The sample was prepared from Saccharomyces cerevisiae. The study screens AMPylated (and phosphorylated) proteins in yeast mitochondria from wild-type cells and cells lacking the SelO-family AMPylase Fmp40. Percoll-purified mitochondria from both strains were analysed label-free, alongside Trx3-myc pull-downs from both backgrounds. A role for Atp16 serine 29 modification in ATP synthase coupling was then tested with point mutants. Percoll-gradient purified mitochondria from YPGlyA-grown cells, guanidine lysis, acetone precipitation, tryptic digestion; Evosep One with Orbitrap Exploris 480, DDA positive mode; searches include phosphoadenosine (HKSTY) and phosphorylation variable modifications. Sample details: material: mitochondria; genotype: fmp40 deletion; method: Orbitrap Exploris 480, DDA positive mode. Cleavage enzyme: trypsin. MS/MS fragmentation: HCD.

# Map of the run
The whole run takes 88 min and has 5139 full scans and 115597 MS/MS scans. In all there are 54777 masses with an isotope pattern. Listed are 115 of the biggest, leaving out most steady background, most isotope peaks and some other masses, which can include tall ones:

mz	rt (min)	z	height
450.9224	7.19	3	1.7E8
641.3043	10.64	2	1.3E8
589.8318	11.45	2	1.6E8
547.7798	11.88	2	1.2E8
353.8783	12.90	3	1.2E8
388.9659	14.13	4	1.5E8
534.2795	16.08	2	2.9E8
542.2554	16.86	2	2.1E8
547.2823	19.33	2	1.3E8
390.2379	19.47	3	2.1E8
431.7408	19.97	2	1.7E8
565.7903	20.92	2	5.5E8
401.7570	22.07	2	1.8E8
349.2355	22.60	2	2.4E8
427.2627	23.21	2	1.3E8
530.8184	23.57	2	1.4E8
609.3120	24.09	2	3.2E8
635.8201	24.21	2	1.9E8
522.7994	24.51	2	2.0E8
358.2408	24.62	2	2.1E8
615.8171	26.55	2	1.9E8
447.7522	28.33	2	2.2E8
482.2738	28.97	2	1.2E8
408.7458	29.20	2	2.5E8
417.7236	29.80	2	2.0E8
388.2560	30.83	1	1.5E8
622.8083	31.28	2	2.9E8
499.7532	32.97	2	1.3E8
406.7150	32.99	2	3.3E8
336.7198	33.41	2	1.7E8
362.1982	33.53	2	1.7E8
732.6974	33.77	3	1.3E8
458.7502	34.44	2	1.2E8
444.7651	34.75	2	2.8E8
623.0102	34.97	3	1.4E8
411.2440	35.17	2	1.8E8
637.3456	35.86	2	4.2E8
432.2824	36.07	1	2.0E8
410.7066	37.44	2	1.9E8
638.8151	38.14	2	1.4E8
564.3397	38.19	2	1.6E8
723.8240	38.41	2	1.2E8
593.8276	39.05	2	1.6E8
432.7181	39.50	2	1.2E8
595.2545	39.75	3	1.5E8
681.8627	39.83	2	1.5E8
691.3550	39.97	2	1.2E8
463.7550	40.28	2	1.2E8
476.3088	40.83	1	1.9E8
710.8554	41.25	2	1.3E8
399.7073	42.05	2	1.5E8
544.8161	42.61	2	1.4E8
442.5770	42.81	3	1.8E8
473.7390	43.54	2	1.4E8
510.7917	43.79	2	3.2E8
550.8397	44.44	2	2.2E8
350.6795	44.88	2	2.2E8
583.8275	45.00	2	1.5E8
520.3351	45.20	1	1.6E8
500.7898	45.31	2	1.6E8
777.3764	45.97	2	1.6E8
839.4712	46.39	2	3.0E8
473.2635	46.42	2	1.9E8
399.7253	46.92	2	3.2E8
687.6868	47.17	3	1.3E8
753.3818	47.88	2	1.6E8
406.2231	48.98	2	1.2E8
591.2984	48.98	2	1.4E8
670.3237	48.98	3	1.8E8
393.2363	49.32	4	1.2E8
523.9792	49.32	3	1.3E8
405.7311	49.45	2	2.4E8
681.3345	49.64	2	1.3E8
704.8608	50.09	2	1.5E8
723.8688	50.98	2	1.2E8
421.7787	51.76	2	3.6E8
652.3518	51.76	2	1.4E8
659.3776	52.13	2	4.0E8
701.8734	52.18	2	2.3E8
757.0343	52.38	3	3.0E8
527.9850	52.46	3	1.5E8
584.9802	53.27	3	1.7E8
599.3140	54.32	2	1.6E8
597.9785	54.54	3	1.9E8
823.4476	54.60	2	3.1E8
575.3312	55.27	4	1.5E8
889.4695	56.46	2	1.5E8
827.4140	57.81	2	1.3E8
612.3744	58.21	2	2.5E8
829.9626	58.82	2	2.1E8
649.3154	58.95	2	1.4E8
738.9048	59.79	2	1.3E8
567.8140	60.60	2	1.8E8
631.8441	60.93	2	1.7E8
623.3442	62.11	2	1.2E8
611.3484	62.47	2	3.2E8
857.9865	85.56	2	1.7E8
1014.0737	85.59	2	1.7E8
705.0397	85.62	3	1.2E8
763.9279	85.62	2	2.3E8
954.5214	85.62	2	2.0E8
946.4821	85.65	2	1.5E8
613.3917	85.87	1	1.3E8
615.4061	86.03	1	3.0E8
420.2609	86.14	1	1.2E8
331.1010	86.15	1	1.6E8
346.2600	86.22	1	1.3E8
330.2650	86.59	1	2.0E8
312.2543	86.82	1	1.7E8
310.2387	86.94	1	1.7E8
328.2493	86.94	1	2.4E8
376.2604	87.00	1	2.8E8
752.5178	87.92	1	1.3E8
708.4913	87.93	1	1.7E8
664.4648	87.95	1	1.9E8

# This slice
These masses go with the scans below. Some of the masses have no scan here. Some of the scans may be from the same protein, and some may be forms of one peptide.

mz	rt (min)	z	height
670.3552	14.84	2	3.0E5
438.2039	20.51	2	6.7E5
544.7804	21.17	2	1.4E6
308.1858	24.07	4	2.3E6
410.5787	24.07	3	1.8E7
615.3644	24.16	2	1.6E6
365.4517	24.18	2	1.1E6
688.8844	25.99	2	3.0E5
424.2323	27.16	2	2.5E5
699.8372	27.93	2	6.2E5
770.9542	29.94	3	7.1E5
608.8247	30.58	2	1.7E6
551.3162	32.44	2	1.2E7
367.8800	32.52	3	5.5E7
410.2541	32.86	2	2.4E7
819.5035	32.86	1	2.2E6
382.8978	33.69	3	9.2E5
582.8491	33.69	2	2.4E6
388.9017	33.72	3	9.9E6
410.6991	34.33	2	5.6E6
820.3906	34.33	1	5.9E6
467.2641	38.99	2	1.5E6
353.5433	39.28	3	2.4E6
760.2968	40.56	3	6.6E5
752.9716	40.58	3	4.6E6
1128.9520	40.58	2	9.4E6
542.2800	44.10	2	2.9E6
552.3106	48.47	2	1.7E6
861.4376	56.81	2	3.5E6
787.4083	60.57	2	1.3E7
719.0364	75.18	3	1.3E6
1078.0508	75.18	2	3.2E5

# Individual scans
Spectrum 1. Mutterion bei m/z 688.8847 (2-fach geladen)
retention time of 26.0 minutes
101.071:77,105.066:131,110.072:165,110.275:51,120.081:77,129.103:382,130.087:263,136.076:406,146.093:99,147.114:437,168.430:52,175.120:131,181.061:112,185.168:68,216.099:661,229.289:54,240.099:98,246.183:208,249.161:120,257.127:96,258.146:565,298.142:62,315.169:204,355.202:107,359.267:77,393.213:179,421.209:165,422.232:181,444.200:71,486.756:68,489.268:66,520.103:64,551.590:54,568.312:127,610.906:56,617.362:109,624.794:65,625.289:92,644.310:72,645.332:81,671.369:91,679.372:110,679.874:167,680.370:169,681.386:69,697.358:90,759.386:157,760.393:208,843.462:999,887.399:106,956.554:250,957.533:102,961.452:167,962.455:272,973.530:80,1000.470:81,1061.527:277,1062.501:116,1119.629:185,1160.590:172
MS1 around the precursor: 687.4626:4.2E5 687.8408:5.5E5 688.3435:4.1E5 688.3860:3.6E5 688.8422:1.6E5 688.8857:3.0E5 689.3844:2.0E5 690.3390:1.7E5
Marked peaks: {"136.076": "imm Y", "175.120": "y1", "258.146": "internal-GLS", "393.213": "a4", "421.209": "b4", "422.232": "y7++", "617.362": "y5", "679.874": "p-H2O++", "680.370": "p-NH3++", "760.393": "b7", "843.462": "y7", "956.554": "y8"}
Sequence: YGLSLPENKISR (possible, 55%); alternatively QQFKENEILVK at M+1 (unlikely, 15%); alternatively something else (unlikely, 30%)
From: Transcription factor-like protein EUC1 (EUC1, Q04461), if the peptide is right

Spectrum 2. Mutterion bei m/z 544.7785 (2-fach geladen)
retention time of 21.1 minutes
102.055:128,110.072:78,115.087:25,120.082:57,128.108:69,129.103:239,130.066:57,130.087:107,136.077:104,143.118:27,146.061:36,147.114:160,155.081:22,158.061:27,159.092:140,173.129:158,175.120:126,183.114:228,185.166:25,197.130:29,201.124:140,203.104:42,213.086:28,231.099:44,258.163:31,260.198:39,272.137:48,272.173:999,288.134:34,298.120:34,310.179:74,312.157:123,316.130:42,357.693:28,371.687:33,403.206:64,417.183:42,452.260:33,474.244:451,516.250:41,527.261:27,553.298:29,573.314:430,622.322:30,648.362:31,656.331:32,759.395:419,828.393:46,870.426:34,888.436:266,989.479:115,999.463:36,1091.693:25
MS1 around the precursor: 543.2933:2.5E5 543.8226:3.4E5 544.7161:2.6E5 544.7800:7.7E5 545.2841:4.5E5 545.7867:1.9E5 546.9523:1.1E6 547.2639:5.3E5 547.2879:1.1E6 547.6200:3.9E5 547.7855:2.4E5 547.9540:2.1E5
Marked peaks: {"102.055": "imm E", "159.092": "imm W", "173.129": "a2", "175.120": "y1", "183.114": "b2-H2O", "201.124": "b2", "203.104": "internal-TE-CO", "213.086": "internal-TE-H2O", "231.099": "internal-TE", "272.137": "y2-NH3", "288.134": "internal-EW-CO", "298.120": "internal-EW-H2O", "312.157": "b3-H2O", "316.130": "internal-EW", "371.687": "y6-NH3++", "403.206": "y3", "474.244": "y4", "516.250": "b4", "573.314": "y5", "759.395": "y6", "870.426": "y7-H2O", "888.436": "y7", "989.479": "y8"}
Sequence: VTEWVANNR (confident, 99%)
From: Mitochondrial intermembrane space cysteine motif-containing protein MIX23 (MIX23, P38162)

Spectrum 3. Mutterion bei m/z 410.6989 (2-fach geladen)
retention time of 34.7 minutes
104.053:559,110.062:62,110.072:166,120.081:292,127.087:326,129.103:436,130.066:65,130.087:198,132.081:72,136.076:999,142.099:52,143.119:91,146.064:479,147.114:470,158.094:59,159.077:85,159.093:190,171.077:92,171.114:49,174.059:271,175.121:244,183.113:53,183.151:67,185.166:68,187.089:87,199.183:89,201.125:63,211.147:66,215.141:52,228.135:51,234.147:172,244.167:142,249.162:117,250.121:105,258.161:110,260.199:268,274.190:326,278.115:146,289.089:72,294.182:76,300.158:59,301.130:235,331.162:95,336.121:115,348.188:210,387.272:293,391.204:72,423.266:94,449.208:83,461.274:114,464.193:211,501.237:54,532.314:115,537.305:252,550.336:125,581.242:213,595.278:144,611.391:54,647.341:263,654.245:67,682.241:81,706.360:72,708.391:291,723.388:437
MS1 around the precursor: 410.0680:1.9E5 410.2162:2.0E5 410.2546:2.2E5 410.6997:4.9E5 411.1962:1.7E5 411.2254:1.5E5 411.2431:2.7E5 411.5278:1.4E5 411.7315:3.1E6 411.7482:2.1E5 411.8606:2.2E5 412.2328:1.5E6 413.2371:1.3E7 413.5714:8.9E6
Marked peaks: {"104.053": "imm M", "129.103": "y1-H2O", "130.087": "y1-NH3", "146.064": "a1", "147.114": "y1", "174.059": "b1", "234.147": "y2", "289.089": "b2", "300.158": "internal-DAL", "331.162": "y3-NH3", "348.188": "y3", "461.274": "y4", "532.314": "y5", "647.341": "y6"}
Sequence: [Acetyl]-MDALNSK (confident, 99%)
From: Mitochondrial import inner membrane translocase subunit TIM9 (TIM9, O74700)

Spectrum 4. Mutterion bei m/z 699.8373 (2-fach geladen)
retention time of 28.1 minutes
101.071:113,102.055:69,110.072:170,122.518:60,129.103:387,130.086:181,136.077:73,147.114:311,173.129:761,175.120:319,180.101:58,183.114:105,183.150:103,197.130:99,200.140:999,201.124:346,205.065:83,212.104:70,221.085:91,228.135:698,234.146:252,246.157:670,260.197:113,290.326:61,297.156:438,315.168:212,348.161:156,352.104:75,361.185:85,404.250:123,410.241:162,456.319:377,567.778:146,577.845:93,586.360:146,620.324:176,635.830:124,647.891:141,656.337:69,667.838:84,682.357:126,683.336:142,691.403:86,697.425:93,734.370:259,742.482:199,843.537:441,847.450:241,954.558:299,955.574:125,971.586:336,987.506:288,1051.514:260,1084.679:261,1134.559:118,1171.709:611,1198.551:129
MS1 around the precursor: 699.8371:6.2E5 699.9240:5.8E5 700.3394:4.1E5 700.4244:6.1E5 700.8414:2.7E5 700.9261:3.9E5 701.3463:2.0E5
Marked peaks: {"102.055": "imm E", "129.103": "y1-H2O", "130.086": "y1-NH3", "147.114": "y1", "173.129": "a2", "183.114": "b2-H2O", "201.124": "b2", "234.146": "y2", "297.156": "internal-LNS-H2O", "315.168": "internal-LNS", "348.161": "b3", "352.104": "internal-M[Oxidation]GM[Oxidation]", "404.250": "y4", "620.324": "y6", "667.838": "p-CH4SO++", "734.370": "y7", "847.450": "y8", "1051.514": "y10", "1198.551": "y11"}
Sequence: SIM[Oxidation]GM[Oxidation]LNSEGLSK (confident, 99%)
From: Leucine--tRNA ligase, mitochondrial (NAM2, P11325)

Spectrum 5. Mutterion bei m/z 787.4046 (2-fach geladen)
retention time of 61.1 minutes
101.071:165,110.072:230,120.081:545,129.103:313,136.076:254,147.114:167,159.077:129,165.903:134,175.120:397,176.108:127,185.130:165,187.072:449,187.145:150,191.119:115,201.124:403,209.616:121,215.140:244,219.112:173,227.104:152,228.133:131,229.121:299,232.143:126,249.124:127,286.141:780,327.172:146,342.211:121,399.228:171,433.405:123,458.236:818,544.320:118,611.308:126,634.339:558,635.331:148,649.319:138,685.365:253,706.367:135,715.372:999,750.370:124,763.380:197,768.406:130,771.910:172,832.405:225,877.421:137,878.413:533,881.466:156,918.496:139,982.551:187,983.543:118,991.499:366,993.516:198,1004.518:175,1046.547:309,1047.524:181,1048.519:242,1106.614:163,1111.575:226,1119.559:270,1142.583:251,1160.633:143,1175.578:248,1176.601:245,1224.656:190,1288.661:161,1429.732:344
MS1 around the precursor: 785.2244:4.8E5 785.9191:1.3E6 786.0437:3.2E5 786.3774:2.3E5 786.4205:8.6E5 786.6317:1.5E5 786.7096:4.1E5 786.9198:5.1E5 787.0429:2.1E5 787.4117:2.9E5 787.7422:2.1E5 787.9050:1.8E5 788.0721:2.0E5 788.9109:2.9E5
Marked peaks: {"159.077": "a2", "175.120": "y1", "187.072": "b2", "232.143": "y2", "286.141": "b3", "399.228": "b4", "458.236": "y4", "611.308": "b6-H2O", "685.365": "y6", "768.406": "y7-CH4SO", "832.405": "y7", "1046.547": "y9", "1111.575": "y10-CH4SO", "1175.578": "y10", "1224.656": "y11-CH4SO", "1288.661": "y11"}
Sequence: DAVIETLM[Oxidation]NLPEGR (confident, 99%)
From: Leucine--tRNA ligase, mitochondrial (NAM2, P11325)

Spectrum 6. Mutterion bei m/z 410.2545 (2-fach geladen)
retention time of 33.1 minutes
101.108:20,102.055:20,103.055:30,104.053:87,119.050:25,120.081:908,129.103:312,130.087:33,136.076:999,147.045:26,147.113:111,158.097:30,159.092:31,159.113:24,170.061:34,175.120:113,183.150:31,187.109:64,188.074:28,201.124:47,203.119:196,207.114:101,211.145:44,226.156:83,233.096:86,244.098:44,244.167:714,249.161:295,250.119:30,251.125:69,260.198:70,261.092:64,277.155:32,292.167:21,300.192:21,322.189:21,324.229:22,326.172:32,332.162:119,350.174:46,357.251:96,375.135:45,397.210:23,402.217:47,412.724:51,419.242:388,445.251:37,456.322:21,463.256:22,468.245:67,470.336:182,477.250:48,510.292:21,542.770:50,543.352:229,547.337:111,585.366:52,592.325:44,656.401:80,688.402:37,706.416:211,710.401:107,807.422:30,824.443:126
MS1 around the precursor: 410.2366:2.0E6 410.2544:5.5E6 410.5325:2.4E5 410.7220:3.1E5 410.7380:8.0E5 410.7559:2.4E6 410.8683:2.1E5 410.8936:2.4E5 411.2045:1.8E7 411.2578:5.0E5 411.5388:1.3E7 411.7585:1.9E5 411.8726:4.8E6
Marked peaks: {"101.108": "imm K", "129.103": "y1-H2O", "130.087": "y1-NH3", "136.076": "imm Y", "147.113": "y1", "226.156": "y2-H2O", "244.167": "y2", "249.161": "a2", "277.155": "b2", "300.192": "internal-SVL", "332.162": "internal-YSV-H2O", "350.174": "internal-YSV", "357.251": "y3", "445.251": "b4-H2O", "456.322": "y4", "463.256": "b4", "543.352": "y5", "688.402": "y6-H2O", "706.416": "y6"}
Sequence: IYSVLPK (confident, 99%)
From: Mitochondrial phosphate carrier protein 2 (PIC2, P40035)

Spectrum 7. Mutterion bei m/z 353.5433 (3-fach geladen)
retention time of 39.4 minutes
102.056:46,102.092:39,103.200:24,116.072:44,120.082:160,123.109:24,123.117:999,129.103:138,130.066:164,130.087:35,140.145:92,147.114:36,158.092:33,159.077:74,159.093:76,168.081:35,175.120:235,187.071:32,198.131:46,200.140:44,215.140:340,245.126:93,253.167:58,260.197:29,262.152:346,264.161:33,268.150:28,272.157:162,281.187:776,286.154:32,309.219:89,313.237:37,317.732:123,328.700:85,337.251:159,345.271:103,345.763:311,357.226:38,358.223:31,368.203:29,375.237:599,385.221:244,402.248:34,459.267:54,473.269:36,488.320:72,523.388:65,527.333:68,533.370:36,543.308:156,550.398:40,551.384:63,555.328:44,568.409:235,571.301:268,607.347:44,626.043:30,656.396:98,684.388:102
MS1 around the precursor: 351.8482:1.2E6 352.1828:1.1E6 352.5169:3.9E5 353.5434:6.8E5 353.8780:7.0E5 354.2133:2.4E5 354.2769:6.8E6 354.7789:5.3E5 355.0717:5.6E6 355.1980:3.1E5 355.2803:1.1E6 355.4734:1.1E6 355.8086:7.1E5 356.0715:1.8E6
Marked peaks: {"158.092": "y1-NH3", "159.093": "imm W", "175.120": "y1", "245.126": "y2-NH3", "253.167": "b2-NH3", "262.152": "y2", "286.154": "b4++", "328.700": "y5-H2O++", "357.226": "a3", "375.237": "y3", "385.221": "b3", "473.269": "y7++", "488.320": "y4", "543.308": "a4", "571.301": "b4", "656.396": "y5-H2O", "684.388": "b5"}
Sequence: IRDWLISR (confident, 99%)
From: Leucine--tRNA ligase, mitochondrial (NAM2, P11325)

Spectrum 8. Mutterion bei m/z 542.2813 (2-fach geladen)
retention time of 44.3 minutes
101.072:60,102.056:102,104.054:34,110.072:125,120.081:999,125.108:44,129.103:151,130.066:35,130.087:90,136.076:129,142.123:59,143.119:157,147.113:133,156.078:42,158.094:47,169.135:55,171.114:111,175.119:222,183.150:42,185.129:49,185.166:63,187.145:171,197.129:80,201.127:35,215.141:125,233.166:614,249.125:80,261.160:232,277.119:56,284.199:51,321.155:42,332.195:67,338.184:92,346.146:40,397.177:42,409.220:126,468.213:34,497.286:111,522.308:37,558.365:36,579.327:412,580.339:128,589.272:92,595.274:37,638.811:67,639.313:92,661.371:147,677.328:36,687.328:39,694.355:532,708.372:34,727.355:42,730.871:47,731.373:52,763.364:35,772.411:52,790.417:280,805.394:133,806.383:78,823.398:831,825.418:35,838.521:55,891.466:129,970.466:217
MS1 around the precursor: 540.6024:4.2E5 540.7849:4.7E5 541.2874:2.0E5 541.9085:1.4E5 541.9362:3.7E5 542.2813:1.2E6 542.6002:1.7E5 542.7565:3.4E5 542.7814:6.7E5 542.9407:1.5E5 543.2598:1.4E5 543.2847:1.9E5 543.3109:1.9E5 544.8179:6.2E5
Marked peaks: {"102.056": "imm E", "120.081": "imm F", "136.076": "imm Y", "143.119": "internal-GL-CO", "158.094": "y1-NH3", "171.114": "internal-GL", "175.119": "y1", "185.129": "internal-LA", "233.166": "a2", "249.125": "internal-FE-CO", "261.160": "b2", "277.119": "internal-FE", "321.155": "y2-NH3", "338.184": "y2", "409.220": "y3", "522.308": "y4", "579.327": "y5", "677.328": "y6-NH3", "694.355": "y6", "805.394": "y7-H2O", "823.398": "y7", "970.466": "y8"}
Sequence: LFEN[Deamidated]GLAYR (confident, 99%)
From: Leucine--tRNA ligase, mitochondrial (NAM2, P11325)

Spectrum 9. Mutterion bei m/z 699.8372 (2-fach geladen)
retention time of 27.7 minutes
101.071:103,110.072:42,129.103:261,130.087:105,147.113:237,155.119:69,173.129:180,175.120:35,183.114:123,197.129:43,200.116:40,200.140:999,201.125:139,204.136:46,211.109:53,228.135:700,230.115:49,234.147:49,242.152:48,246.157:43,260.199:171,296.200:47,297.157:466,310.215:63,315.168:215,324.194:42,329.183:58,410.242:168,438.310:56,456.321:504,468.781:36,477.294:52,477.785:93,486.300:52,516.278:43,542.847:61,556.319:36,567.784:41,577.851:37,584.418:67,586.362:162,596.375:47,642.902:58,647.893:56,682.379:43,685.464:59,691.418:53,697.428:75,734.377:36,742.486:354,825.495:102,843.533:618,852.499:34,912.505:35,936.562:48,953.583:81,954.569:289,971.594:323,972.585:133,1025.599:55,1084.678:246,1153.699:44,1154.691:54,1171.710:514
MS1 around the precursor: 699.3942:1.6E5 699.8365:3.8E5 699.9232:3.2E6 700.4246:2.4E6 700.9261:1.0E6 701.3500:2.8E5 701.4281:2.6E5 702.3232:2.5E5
The same precursor as scan 4 and at about the same time. The peaks in common include that scan's b2, y1, y2 and y7.
Marked peaks: {"129.103": "y1-H2O", "130.087": "y1-NH3", "147.113": "y1", "173.129": "a2", "183.114": "b2-H2O", "201.125": "b2", "234.147": "y2", "734.377": "y7"}
Sequence: SIM[Oxidation]GM[Oxidation]LNSEGLSK (probable, 90%)
From: Leucine--tRNA ligase, mitochondrial (NAM2, P11325)

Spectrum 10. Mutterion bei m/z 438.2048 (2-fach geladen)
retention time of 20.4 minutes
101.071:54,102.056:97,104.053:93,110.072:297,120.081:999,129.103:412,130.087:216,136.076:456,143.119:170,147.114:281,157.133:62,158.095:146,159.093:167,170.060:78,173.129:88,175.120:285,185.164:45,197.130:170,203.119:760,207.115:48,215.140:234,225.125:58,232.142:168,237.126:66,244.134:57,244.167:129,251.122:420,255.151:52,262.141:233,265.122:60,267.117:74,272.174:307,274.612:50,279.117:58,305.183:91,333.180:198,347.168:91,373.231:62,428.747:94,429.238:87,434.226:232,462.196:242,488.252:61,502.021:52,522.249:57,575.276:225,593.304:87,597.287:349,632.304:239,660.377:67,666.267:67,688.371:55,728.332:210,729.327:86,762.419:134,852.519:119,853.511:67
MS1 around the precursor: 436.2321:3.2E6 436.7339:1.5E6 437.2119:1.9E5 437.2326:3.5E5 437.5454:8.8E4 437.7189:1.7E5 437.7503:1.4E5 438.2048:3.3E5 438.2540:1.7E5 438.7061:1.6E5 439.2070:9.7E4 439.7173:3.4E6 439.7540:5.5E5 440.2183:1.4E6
Marked peaks: {"104.053": "imm M", "120.081": "imm F", "129.103": "y1-H2O", "130.087": "y1-NH3", "136.076": "imm Y", "147.114": "y1", "251.122": "a2", "262.141": "y2", "279.117": "b2", "333.180": "y3", "434.226": "y4", "597.287": "y5", "728.332": "y6"}
Sequence: FMYTADK (confident, 99%)
From: Leucine--tRNA ligase, mitochondrial (NAM2, P11325)

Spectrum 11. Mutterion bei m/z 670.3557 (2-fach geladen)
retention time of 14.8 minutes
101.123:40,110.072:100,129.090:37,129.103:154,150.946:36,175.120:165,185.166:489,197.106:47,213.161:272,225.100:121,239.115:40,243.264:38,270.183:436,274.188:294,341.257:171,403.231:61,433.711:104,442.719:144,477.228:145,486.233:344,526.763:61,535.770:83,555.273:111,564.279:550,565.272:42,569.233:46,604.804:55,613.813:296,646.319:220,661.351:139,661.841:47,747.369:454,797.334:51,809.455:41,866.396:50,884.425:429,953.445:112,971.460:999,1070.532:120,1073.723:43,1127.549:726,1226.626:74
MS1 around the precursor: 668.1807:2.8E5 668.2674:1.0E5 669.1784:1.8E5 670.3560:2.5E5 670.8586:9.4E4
Marked peaks: {"110.072": "imm H", "175.120": "y1", "185.166": "a2", "197.106": "internal-SH-CO", "213.161": "b2", "225.100": "internal-SH", "239.115": "internal-HT", "270.183": "b3", "274.188": "y2", "403.231": "y3", "433.711": "y7-H2O++", "442.719": "y7++", "477.228": "y8-H2O++", "486.233": "y8++", "526.763": "y9-H2O++", "535.770": "y9++", "555.273": "y10-H2O++", "564.279": "y10++", "604.804": "y11-H2O++", "613.813": "y11++", "646.319": "y5", "661.351": "p-H2O++", "661.841": "p-NH3++", "747.369": "y6", "884.425": "y7", "953.445": "y8-H2O", "971.460": "y8", "1070.532": "y9", "1127.549": "y10", "1226.626": "y11"}
Sequence: LVGVSHTNEEVR (confident, 99%)
From: Cytochrome c1, heme protein, mitochondrial (CYT1, P07143)

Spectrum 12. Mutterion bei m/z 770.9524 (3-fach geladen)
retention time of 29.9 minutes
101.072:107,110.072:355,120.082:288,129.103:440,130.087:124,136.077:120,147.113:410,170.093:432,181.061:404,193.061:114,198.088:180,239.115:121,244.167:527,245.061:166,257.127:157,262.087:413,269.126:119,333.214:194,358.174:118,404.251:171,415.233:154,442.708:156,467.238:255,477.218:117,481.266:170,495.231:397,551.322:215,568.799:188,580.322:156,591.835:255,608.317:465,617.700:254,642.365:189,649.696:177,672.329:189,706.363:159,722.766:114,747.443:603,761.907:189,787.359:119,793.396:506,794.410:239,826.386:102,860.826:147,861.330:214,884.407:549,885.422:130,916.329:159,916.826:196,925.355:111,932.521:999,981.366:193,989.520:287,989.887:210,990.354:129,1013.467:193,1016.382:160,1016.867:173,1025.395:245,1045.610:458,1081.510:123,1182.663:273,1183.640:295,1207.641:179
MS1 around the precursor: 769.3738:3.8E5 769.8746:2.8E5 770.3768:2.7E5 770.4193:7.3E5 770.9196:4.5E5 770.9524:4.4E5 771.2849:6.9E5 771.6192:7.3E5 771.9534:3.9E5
Marked peaks: {"101.072": "imm Q", "120.082": "imm F", "129.103": "y1-H2O", "130.087": "y1-NH3", "136.077": "imm Y", "147.113": "y1", "198.088": "b2-CH4SO", "244.167": "y2", "245.061": "b2-NH3", "262.087": "b2", "269.126": "b3-CH4SO", "415.233": "y4", "442.708": "y8++", "672.329": "y6", "722.766": "y12++", "787.359": "y7", "860.826": "y14++", "861.330": "y14++ isotope", "884.407": "y8", "916.329": "y15-H2O++", "916.826": "y15-NH3++", "925.355": "y15++", "981.366": "y16-NH3++", "1013.467": "y9", "1016.382": "y17-H2O++", "1016.867": "y17-NH3++", "1025.395": "y17++"}
Sequence: NM[Oxidation]AEEFEYDDEPDEQGNPK with a calcium ion in place of two protons (+37.947 Da) (unlocalised) (probable, 90%)
From: Cytochrome c1, heme protein, mitochondrial (CYT1, P07143)

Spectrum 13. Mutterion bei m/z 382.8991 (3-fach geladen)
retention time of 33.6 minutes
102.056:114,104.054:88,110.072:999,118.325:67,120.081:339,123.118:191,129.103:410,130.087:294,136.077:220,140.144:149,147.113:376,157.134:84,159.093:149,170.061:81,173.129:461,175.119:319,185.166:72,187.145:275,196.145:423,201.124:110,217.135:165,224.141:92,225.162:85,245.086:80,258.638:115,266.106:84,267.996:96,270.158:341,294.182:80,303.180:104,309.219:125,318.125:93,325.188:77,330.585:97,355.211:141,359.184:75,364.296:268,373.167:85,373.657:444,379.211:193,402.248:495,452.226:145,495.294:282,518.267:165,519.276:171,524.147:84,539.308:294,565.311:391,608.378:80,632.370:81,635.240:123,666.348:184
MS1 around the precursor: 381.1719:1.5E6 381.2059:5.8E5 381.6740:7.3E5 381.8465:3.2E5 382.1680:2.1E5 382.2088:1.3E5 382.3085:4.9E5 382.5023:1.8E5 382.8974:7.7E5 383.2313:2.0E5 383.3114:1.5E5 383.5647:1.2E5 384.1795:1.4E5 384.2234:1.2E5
Marked peaks: {"110.072": "imm H", "175.119": "y1", "224.141": "b2-H2O", "270.158": "y4++", "303.180": "y2", "325.188": "b3", "355.211": "y6++", "402.248": "y3", "495.294": "b5", "539.308": "y4", "608.378": "b6"}
Sequence: QLT[Dehydrated]LGLHVQR (likely, 80%); alternatively something else (unlikely, 20%)
From: Large ribosomal subunit protein mL60 (MRPL31, P14063), if the peptide is right

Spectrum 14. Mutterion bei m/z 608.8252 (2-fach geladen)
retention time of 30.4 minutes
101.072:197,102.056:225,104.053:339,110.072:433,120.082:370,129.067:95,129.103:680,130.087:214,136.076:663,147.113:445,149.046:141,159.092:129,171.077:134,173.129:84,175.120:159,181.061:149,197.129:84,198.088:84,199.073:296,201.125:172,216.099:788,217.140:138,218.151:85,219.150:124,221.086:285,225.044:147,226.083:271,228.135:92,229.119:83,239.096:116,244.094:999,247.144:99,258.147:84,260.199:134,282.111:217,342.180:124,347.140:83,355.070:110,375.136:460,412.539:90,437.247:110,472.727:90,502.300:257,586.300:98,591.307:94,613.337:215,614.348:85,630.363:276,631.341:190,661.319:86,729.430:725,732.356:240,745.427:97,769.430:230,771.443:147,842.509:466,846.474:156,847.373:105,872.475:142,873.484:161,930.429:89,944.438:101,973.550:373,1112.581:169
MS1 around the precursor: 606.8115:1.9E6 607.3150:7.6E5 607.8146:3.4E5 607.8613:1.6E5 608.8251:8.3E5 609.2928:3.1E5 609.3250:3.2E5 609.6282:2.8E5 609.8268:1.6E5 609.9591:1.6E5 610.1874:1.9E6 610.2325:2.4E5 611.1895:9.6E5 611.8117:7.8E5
Marked peaks: {"101.072": "imm Q", "102.056": "imm E", "104.053": "imm M", "129.103": "y1-H2O", "130.087": "y1-NH3", "147.113": "y1", "216.099": "a2", "226.083": "b2-H2O", "228.135": "internal-VQ", "244.094": "b2", "258.147": "y2-NH3", "342.180": "internal-VQN", "347.140": "a3", "375.136": "b3", "502.300": "y4", "613.337": "y5-NH3", "630.363": "y5", "729.430": "y6", "842.509": "y7", "973.550": "y8"}
Sequence: NEMIVQNLQK (confident, 99%)
From: Leucine--tRNA ligase, mitochondrial (NAM2, P11325)

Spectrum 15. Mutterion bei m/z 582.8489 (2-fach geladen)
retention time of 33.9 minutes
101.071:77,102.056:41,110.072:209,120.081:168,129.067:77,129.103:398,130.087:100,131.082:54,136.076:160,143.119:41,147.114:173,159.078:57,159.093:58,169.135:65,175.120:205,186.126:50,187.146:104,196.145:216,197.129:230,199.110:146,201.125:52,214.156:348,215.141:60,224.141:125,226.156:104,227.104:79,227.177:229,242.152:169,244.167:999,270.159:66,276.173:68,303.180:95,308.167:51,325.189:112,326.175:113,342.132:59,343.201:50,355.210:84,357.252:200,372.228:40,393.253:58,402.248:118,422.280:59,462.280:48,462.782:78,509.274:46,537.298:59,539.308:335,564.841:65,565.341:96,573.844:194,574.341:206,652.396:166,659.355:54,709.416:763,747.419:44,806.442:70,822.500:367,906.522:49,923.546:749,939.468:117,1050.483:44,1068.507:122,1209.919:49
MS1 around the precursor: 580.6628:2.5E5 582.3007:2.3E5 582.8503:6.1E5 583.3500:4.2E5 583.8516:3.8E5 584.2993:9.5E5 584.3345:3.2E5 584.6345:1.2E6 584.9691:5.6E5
Marked peaks: {"101.071": "a1", "110.072": "imm H", "175.120": "y1", "187.146": "internal-LT-CO", "197.129": "internal-LT-H2O", "214.156": "a2", "215.141": "internal-LT", "224.141": "b2-H2O", "242.152": "b2", "303.180": "y2", "325.189": "b3-H2O", "326.175": "b3-NH3", "343.201": "b3", "355.210": "y6++", "402.248": "y3", "462.280": "y8++", "539.308": "y4", "573.844": "p-H2O++", "574.341": "p-NH3++", "652.396": "y5", "709.416": "y6", "822.500": "y7", "906.522": "y8-NH3", "923.546": "y8"}
Sequence: QLTLGLHVQR (confident, 99%)
From: Large ribosomal subunit protein mL60 (MRPL31, P14063)

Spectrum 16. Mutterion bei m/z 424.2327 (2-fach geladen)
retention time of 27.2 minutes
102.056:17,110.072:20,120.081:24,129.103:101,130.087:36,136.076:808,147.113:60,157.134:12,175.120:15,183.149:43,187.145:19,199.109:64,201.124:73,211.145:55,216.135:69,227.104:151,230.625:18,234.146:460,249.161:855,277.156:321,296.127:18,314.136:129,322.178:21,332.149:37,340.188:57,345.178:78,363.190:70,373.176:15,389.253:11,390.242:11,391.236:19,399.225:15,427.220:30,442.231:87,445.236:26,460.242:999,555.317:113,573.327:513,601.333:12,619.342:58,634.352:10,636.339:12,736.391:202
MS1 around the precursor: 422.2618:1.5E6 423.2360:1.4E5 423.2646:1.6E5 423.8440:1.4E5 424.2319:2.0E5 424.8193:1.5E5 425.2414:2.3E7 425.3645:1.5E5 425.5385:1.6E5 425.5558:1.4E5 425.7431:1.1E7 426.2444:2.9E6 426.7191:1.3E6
Marked peaks: -
Sequence: unknown

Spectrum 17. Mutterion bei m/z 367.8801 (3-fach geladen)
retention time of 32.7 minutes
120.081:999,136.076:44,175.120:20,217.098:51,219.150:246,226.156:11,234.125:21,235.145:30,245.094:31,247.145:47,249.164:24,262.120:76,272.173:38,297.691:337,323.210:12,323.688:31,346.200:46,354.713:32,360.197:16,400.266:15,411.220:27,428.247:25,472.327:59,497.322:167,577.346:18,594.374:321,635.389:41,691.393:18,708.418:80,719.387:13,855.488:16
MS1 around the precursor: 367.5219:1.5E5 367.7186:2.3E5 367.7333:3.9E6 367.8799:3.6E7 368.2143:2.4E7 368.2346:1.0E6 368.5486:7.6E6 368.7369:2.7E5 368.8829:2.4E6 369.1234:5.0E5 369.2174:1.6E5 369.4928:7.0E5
Marked peaks: {"120.081": "imm F", "175.120": "y1", "219.150": "a2", "226.156": "internal-PK", "234.125": "internal-FN-CO", "247.145": "b2", "249.164": "y4++", "262.120": "internal-FN", "272.173": "y2", "297.691": "y5++", "323.210": "internal-PPK", "346.200": "y6-NH3++", "354.713": "y6++", "400.266": "y3", "428.247": "y7++", "497.322": "y4", "577.346": "y5-NH3", "594.374": "y5", "691.393": "y6-NH3", "708.418": "y6", "855.488": "y7"}
Sequence: FVFNPPKPR (confident, 99%)
From: Cytochrome c1, heme protein, mitochondrial (CYT1, P07143)

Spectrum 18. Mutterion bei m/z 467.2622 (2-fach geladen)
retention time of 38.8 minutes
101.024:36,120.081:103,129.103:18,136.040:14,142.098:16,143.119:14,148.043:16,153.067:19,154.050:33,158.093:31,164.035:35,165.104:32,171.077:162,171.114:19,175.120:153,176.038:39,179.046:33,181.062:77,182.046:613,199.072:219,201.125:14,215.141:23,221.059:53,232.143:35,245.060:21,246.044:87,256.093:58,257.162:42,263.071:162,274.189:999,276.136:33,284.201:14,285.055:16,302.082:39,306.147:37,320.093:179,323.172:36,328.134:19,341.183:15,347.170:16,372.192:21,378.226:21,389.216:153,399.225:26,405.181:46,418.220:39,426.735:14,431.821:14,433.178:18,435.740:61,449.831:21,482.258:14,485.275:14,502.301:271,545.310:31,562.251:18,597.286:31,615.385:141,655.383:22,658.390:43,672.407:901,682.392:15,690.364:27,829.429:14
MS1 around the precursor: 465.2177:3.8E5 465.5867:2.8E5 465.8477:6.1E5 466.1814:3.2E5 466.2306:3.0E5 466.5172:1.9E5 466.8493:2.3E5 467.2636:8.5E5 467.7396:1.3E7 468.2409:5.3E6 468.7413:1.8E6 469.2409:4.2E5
Marked peaks: {"120.081": "imm F", "158.093": "y1-NH3", "175.120": "y1", "232.143": "y2", "276.136": "b2", "347.170": "y3", "372.192": "b3-NH3", "389.216": "b3", "545.310": "y5", "658.390": "y6"}
Sequence: FQIVVN[Deamidated]GR (possible, 40%); alternatively something else (possible, 60%)
From: Leucine--tRNA ligase, mitochondrial (NAM2, P11325), if the peptide is right

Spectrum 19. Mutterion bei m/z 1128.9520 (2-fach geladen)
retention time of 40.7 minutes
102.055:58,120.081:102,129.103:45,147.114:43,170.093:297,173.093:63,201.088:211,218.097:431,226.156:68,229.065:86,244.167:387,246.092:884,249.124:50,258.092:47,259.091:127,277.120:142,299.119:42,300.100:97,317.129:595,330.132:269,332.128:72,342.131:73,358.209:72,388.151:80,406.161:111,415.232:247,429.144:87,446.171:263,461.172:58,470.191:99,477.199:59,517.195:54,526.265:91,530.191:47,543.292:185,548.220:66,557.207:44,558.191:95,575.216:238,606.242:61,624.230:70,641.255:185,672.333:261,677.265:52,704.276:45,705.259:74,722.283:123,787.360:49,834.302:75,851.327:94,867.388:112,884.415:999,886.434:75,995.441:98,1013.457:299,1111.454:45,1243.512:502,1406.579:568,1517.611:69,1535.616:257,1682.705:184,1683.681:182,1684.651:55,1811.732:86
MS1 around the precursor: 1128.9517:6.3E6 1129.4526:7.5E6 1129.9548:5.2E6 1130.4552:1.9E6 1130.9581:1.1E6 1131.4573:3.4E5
Relative to scan 12, the neutral mass is about 53.95 Da lighter. The peaks in common include scan 12's y1, y2, y4, y6, y7, y8 and y9.
Marked peaks: {"102.055": "imm E", "120.081": "imm F", "129.103": "y1-H2O", "147.114": "y1", "173.093": "internal-AE-CO", "201.088": "internal-AE", "218.097": "a2", "226.156": "y2-H2O", "229.065": "b2-NH3", "244.167": "y2", "246.092": "b2", "249.124": "internal-EF-CO", "259.091": "internal-EE", "277.120": "internal-EF", "299.119": "b3-H2O", "300.100": "b3-NH3", "317.129": "b3", "330.132": "internal-AEE", "332.128": "internal-MAE", "342.131": "internal-DEP", "358.209": "y3", "388.151": "internal-EEF-H2O", "406.161": "internal-EEF", "415.232": "y4", "429.144": "b4-NH3", "446.171": "b4", "461.172": "internal-MAEE", "470.191": "internal-PDEQ", "477.199": "internal-AEEF", "526.265": "y5-NH3", "543.292": "y5", "557.207": "b5-H2O", "558.191": "b5-NH3", "575.216": "b5", "641.255": "internal-PDEQGN", "672.333": "y6", "704.276": "b6-H2O", "705.259": "b6-NH3", "722.283": "b6", "787.360": "y7", "834.302": "b7-NH3", "851.327": "b7", "867.388": "y8-NH3", "884.415": "y8", "995.441": "y9-H2O", "1013.457": "y9", "1111.454": "y10-NH3", "1243.512": "y11", "1406.579": "y12", "1517.611": "y13-H2O", "1535.616": "y13", "1811.732": "y15"}
Sequence: NMAEEFEYDDEPDEQGNPK (confident, 99%)
From: Cytochrome c1, heme protein, mitochondrial (CYT1, P07143)

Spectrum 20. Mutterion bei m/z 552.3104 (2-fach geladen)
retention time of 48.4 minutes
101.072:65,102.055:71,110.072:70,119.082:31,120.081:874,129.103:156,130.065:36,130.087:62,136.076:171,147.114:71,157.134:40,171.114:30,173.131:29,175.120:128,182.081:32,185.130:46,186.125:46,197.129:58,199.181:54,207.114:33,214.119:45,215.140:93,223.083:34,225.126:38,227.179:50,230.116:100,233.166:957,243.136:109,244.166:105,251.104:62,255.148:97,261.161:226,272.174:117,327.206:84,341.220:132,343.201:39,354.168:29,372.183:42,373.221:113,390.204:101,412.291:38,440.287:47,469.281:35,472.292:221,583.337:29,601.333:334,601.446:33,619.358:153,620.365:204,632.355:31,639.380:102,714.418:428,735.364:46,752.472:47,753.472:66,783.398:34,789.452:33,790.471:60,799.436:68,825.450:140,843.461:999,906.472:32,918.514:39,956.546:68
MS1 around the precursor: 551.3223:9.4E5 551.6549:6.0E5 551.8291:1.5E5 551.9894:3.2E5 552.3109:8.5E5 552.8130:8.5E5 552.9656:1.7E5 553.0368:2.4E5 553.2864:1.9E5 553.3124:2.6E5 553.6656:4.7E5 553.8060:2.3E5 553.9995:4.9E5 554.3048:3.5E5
Marked peaks: {"102.055": "imm E", "120.081": "imm F", "175.120": "y1", "215.140": "internal-IE-CO", "225.126": "internal-IE-H2O", "233.166": "a2", "243.136": "internal-IE", "255.148": "y2-NH3", "261.161": "b2", "272.174": "y2", "373.221": "y3", "390.204": "b3", "472.292": "y4", "601.333": "y5", "714.418": "y6", "825.450": "y7-H2O", "843.461": "y7", "956.546": "y8"}
Sequence: FIELEVTPR (confident, 99%)
From: Protein FMP23, mitochondrial (FMP23, P38231)

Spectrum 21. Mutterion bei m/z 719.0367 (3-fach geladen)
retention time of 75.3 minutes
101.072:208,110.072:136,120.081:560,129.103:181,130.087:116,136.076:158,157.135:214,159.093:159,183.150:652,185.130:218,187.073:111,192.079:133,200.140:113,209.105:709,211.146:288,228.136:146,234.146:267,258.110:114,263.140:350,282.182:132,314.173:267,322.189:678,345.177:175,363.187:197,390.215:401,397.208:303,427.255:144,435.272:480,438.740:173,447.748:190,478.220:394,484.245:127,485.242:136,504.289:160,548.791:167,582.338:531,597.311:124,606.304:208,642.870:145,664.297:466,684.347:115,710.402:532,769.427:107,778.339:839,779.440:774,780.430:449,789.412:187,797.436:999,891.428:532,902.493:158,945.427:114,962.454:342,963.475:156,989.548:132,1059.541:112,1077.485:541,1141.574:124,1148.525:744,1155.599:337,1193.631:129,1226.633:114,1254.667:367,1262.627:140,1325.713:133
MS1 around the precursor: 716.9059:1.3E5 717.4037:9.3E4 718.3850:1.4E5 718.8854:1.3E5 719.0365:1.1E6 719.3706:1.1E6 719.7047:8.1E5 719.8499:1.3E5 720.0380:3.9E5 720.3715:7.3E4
Marked peaks: {"101.072": "imm Q", "110.072": "imm H", "120.081": "imm F", "129.103": "y1-H2O", "130.087": "y1-NH3", "157.135": "internal-IA-CO", "159.093": "imm W", "183.150": "internal-PI-CO", "185.130": "internal-IA", "187.073": "internal-AD", "200.140": "internal-LN-CO", "209.105": "b2", "211.146": "internal-PI", "228.136": "internal-LN", "234.146": "y2", "258.110": "internal-ADA", "282.182": "internal-PIA", "322.189": "b3", "345.177": "y3-H2O", "363.187": "y3", "390.215": "b7-H2O++", "397.208": "internal-PIAD", "435.272": "b4", "438.740": "b8-H2O++", "447.748": "b8++", "478.220": "y4", "504.289": "b9++", "582.338": "b5", "597.311": "b11++", "664.297": "y5", "710.402": "b6", "778.339": "y6", "797.436": "b7", "891.428": "y7", "945.427": "y8-NH3", "962.454": "y8", "989.548": "b9-H2O", "1077.485": "y9", "1148.525": "y10", "1193.631": "b11"}
Sequence: AHILFQSPIADALNWDESK (confident, 99%)
From: Leucine--tRNA ligase, mitochondrial (NAM2, P11325)

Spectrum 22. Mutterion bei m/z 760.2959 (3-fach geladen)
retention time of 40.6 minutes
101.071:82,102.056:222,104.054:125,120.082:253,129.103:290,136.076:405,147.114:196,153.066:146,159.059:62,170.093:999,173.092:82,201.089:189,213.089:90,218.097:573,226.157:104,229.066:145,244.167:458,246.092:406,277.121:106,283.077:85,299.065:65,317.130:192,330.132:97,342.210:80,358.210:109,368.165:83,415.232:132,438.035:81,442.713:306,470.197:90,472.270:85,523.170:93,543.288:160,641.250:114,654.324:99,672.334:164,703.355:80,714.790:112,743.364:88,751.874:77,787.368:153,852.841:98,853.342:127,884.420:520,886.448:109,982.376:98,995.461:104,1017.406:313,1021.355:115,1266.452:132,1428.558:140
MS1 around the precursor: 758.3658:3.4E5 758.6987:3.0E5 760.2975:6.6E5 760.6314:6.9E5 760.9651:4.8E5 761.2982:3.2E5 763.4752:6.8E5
Compared with scan 19, this peptide measures about 21.98 Da heavier. Shared peaks include scan 19's y1, y2, y3, y4, y5, y6, y7 and y8. Shifted by that mass: scan 19's y12 to 1428.558.
Marked peaks: {"101.071": "imm Q", "102.056": "imm E", "104.054": "imm M", "120.082": "imm F", "129.103": "y1-H2O", "136.076": "imm Y", "147.114": "y1", "173.092": "internal-AE-CO", "201.089": "internal-AE", "213.089": "internal-PD", "218.097": "a2", "226.157": "y2-H2O", "229.066": "b2-NH3", "244.167": "y2", "246.092": "b2", "277.121": "internal-EF", "317.130": "b3", "330.132": "internal-AEE", "358.210": "y3", "415.232": "y4", "442.713": "y8++", "543.288": "y5", "654.324": "y6-H2O", "672.334": "y6", "714.790": "y12++", "787.368": "y7", "852.841": "y14++", "853.342": "y14++ isotope", "884.420": "y8", "995.461": "y9-H2O", "1017.406": "y17++", "1266.452": "b10", "1428.558": "y12"}
Sequence: NMAEEFEYDDEPDEQGNPK plus a sodium ion in place of a proton (+21.982 Da), site not determined (probable, 90%)
From: Cytochrome c1, heme protein, mitochondrial (CYT1, P07143)

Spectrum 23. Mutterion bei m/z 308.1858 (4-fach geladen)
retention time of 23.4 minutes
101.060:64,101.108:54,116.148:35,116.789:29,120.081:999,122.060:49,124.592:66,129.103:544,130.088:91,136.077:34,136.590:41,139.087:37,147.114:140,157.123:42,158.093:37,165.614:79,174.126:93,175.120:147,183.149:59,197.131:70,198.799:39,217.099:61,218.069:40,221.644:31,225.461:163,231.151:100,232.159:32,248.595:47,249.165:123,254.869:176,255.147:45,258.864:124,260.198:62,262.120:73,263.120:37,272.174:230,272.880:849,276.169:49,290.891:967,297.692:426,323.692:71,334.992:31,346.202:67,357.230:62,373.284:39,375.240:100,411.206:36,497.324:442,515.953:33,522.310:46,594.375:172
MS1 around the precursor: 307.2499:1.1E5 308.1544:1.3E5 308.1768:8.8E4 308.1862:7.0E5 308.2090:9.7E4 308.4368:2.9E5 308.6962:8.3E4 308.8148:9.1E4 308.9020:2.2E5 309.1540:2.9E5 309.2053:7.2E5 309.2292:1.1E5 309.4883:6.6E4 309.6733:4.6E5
Compared with scan 17, this peptide measures about 128.10 Da heavier. Shared peaks include scan 17's y1, y2, y4, y4++, y5 and y5++. Shifted by that mass: scan 17's b2 to 375.240 (b3 here).
Marked peaks: {"101.108": "a1", "120.081": "imm F", "136.590": "y2++", "158.093": "y1-NH3", "175.120": "y1", "198.799": "y5+++", "249.165": "y4++", "255.147": "y2-NH3", "262.120": "internal-FN", "272.174": "y2", "276.169": "b2", "297.692": "y5++", "346.202": "y6-NH3++", "357.230": "b3-H2O", "375.240": "b3", "497.324": "y4", "522.310": "b4", "594.375": "y5"}
Sequence: KFVFNPPKPR (confident, 99%)
From: Cytochrome c1, heme protein, mitochondrial (CYT1, P07143)

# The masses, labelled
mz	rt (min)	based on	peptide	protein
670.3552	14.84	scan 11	LVGVSHTNEEVR	CYT1
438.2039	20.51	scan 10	FMYTADK	NAM2
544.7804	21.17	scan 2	VTEWVANNR	MIX23
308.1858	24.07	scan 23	KFVFNPPKPR	CYT1
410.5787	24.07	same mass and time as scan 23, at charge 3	KFVFNPPKPR	CYT1
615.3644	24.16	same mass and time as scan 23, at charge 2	KFVFNPPKPR	CYT1
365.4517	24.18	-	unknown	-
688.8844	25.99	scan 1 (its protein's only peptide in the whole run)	YGLSLPENKISR (uncertain)	EUC1, if the peptide is right (rests on one peptide)
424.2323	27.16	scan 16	unknown	-
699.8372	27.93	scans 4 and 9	SIM[Oxidation]GM[Oxidation]LNSEGLSK	NAM2
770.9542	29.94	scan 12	NM[Oxidation]AEEFEYDDEPDEQGNPK with a calcium ion in place of two protons (+37.947 Da) (unlocalised)	CYT1
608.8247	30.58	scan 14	NEMIVQNLQK	NAM2
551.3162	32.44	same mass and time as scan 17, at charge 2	FVFNPPKPR	CYT1
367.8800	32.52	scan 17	FVFNPPKPR	CYT1
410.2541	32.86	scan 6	IYSVLPK	PIC2
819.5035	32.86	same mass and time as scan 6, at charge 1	IYSVLPK	PIC2
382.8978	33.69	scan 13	QLT[Dehydrated]LGLHVQR (uncertain)	MRPL31, if the peptide is right
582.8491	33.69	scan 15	QLTLGLHVQR	MRPL31
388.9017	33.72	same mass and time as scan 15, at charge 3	QLTLGLHVQR	MRPL31
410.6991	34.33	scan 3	[Acetyl]-MDALNSK	TIM9
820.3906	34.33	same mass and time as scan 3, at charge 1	[Acetyl]-MDALNSK	TIM9
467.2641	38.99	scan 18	FQIVVN[Deamidated]GR (only a guess)	NAM2, if the peptide is right
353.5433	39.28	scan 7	IRDWLISR	NAM2
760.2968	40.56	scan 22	NMAEEFEYDDEPDEQGNPK with a sodium ion in place of a proton (+21.982 Da) (unlocalised)	CYT1
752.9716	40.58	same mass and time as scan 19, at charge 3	NMAEEFEYDDEPDEQGNPK	CYT1
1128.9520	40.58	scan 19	NMAEEFEYDDEPDEQGNPK	CYT1
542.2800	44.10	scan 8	LFEN[Deamidated]GLAYR	NAM2
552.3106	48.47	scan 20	FIELEVTPR	FMP23
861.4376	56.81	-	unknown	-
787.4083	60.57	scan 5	DAVIETLM[Oxidation]NLPEGR	NAM2
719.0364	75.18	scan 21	AHILFQSPIADALNWDESK	NAM2
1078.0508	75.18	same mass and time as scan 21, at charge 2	AHILFQSPIADALNWDESK	NAM2

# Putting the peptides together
- Scans 4, 5, 7, 8, 9, 10, 14 and 21: 7 peptides of Leucine--tRNA ligase, mitochondrial (NAM2, P11325). These scans cover residues 157-165, 423-435, 442-449, 671-689, 779-788, 843-849 and 857-870 of its 894 residues. Scan 18 may belong here too.
- Scans 11, 12, 17, 19, 22 and 23: 4 peptides of Cytochrome c1, heme protein, mitochondrial (CYT1, P07143). These scans cover residues 115-145 and 299-308 of its 309 residues.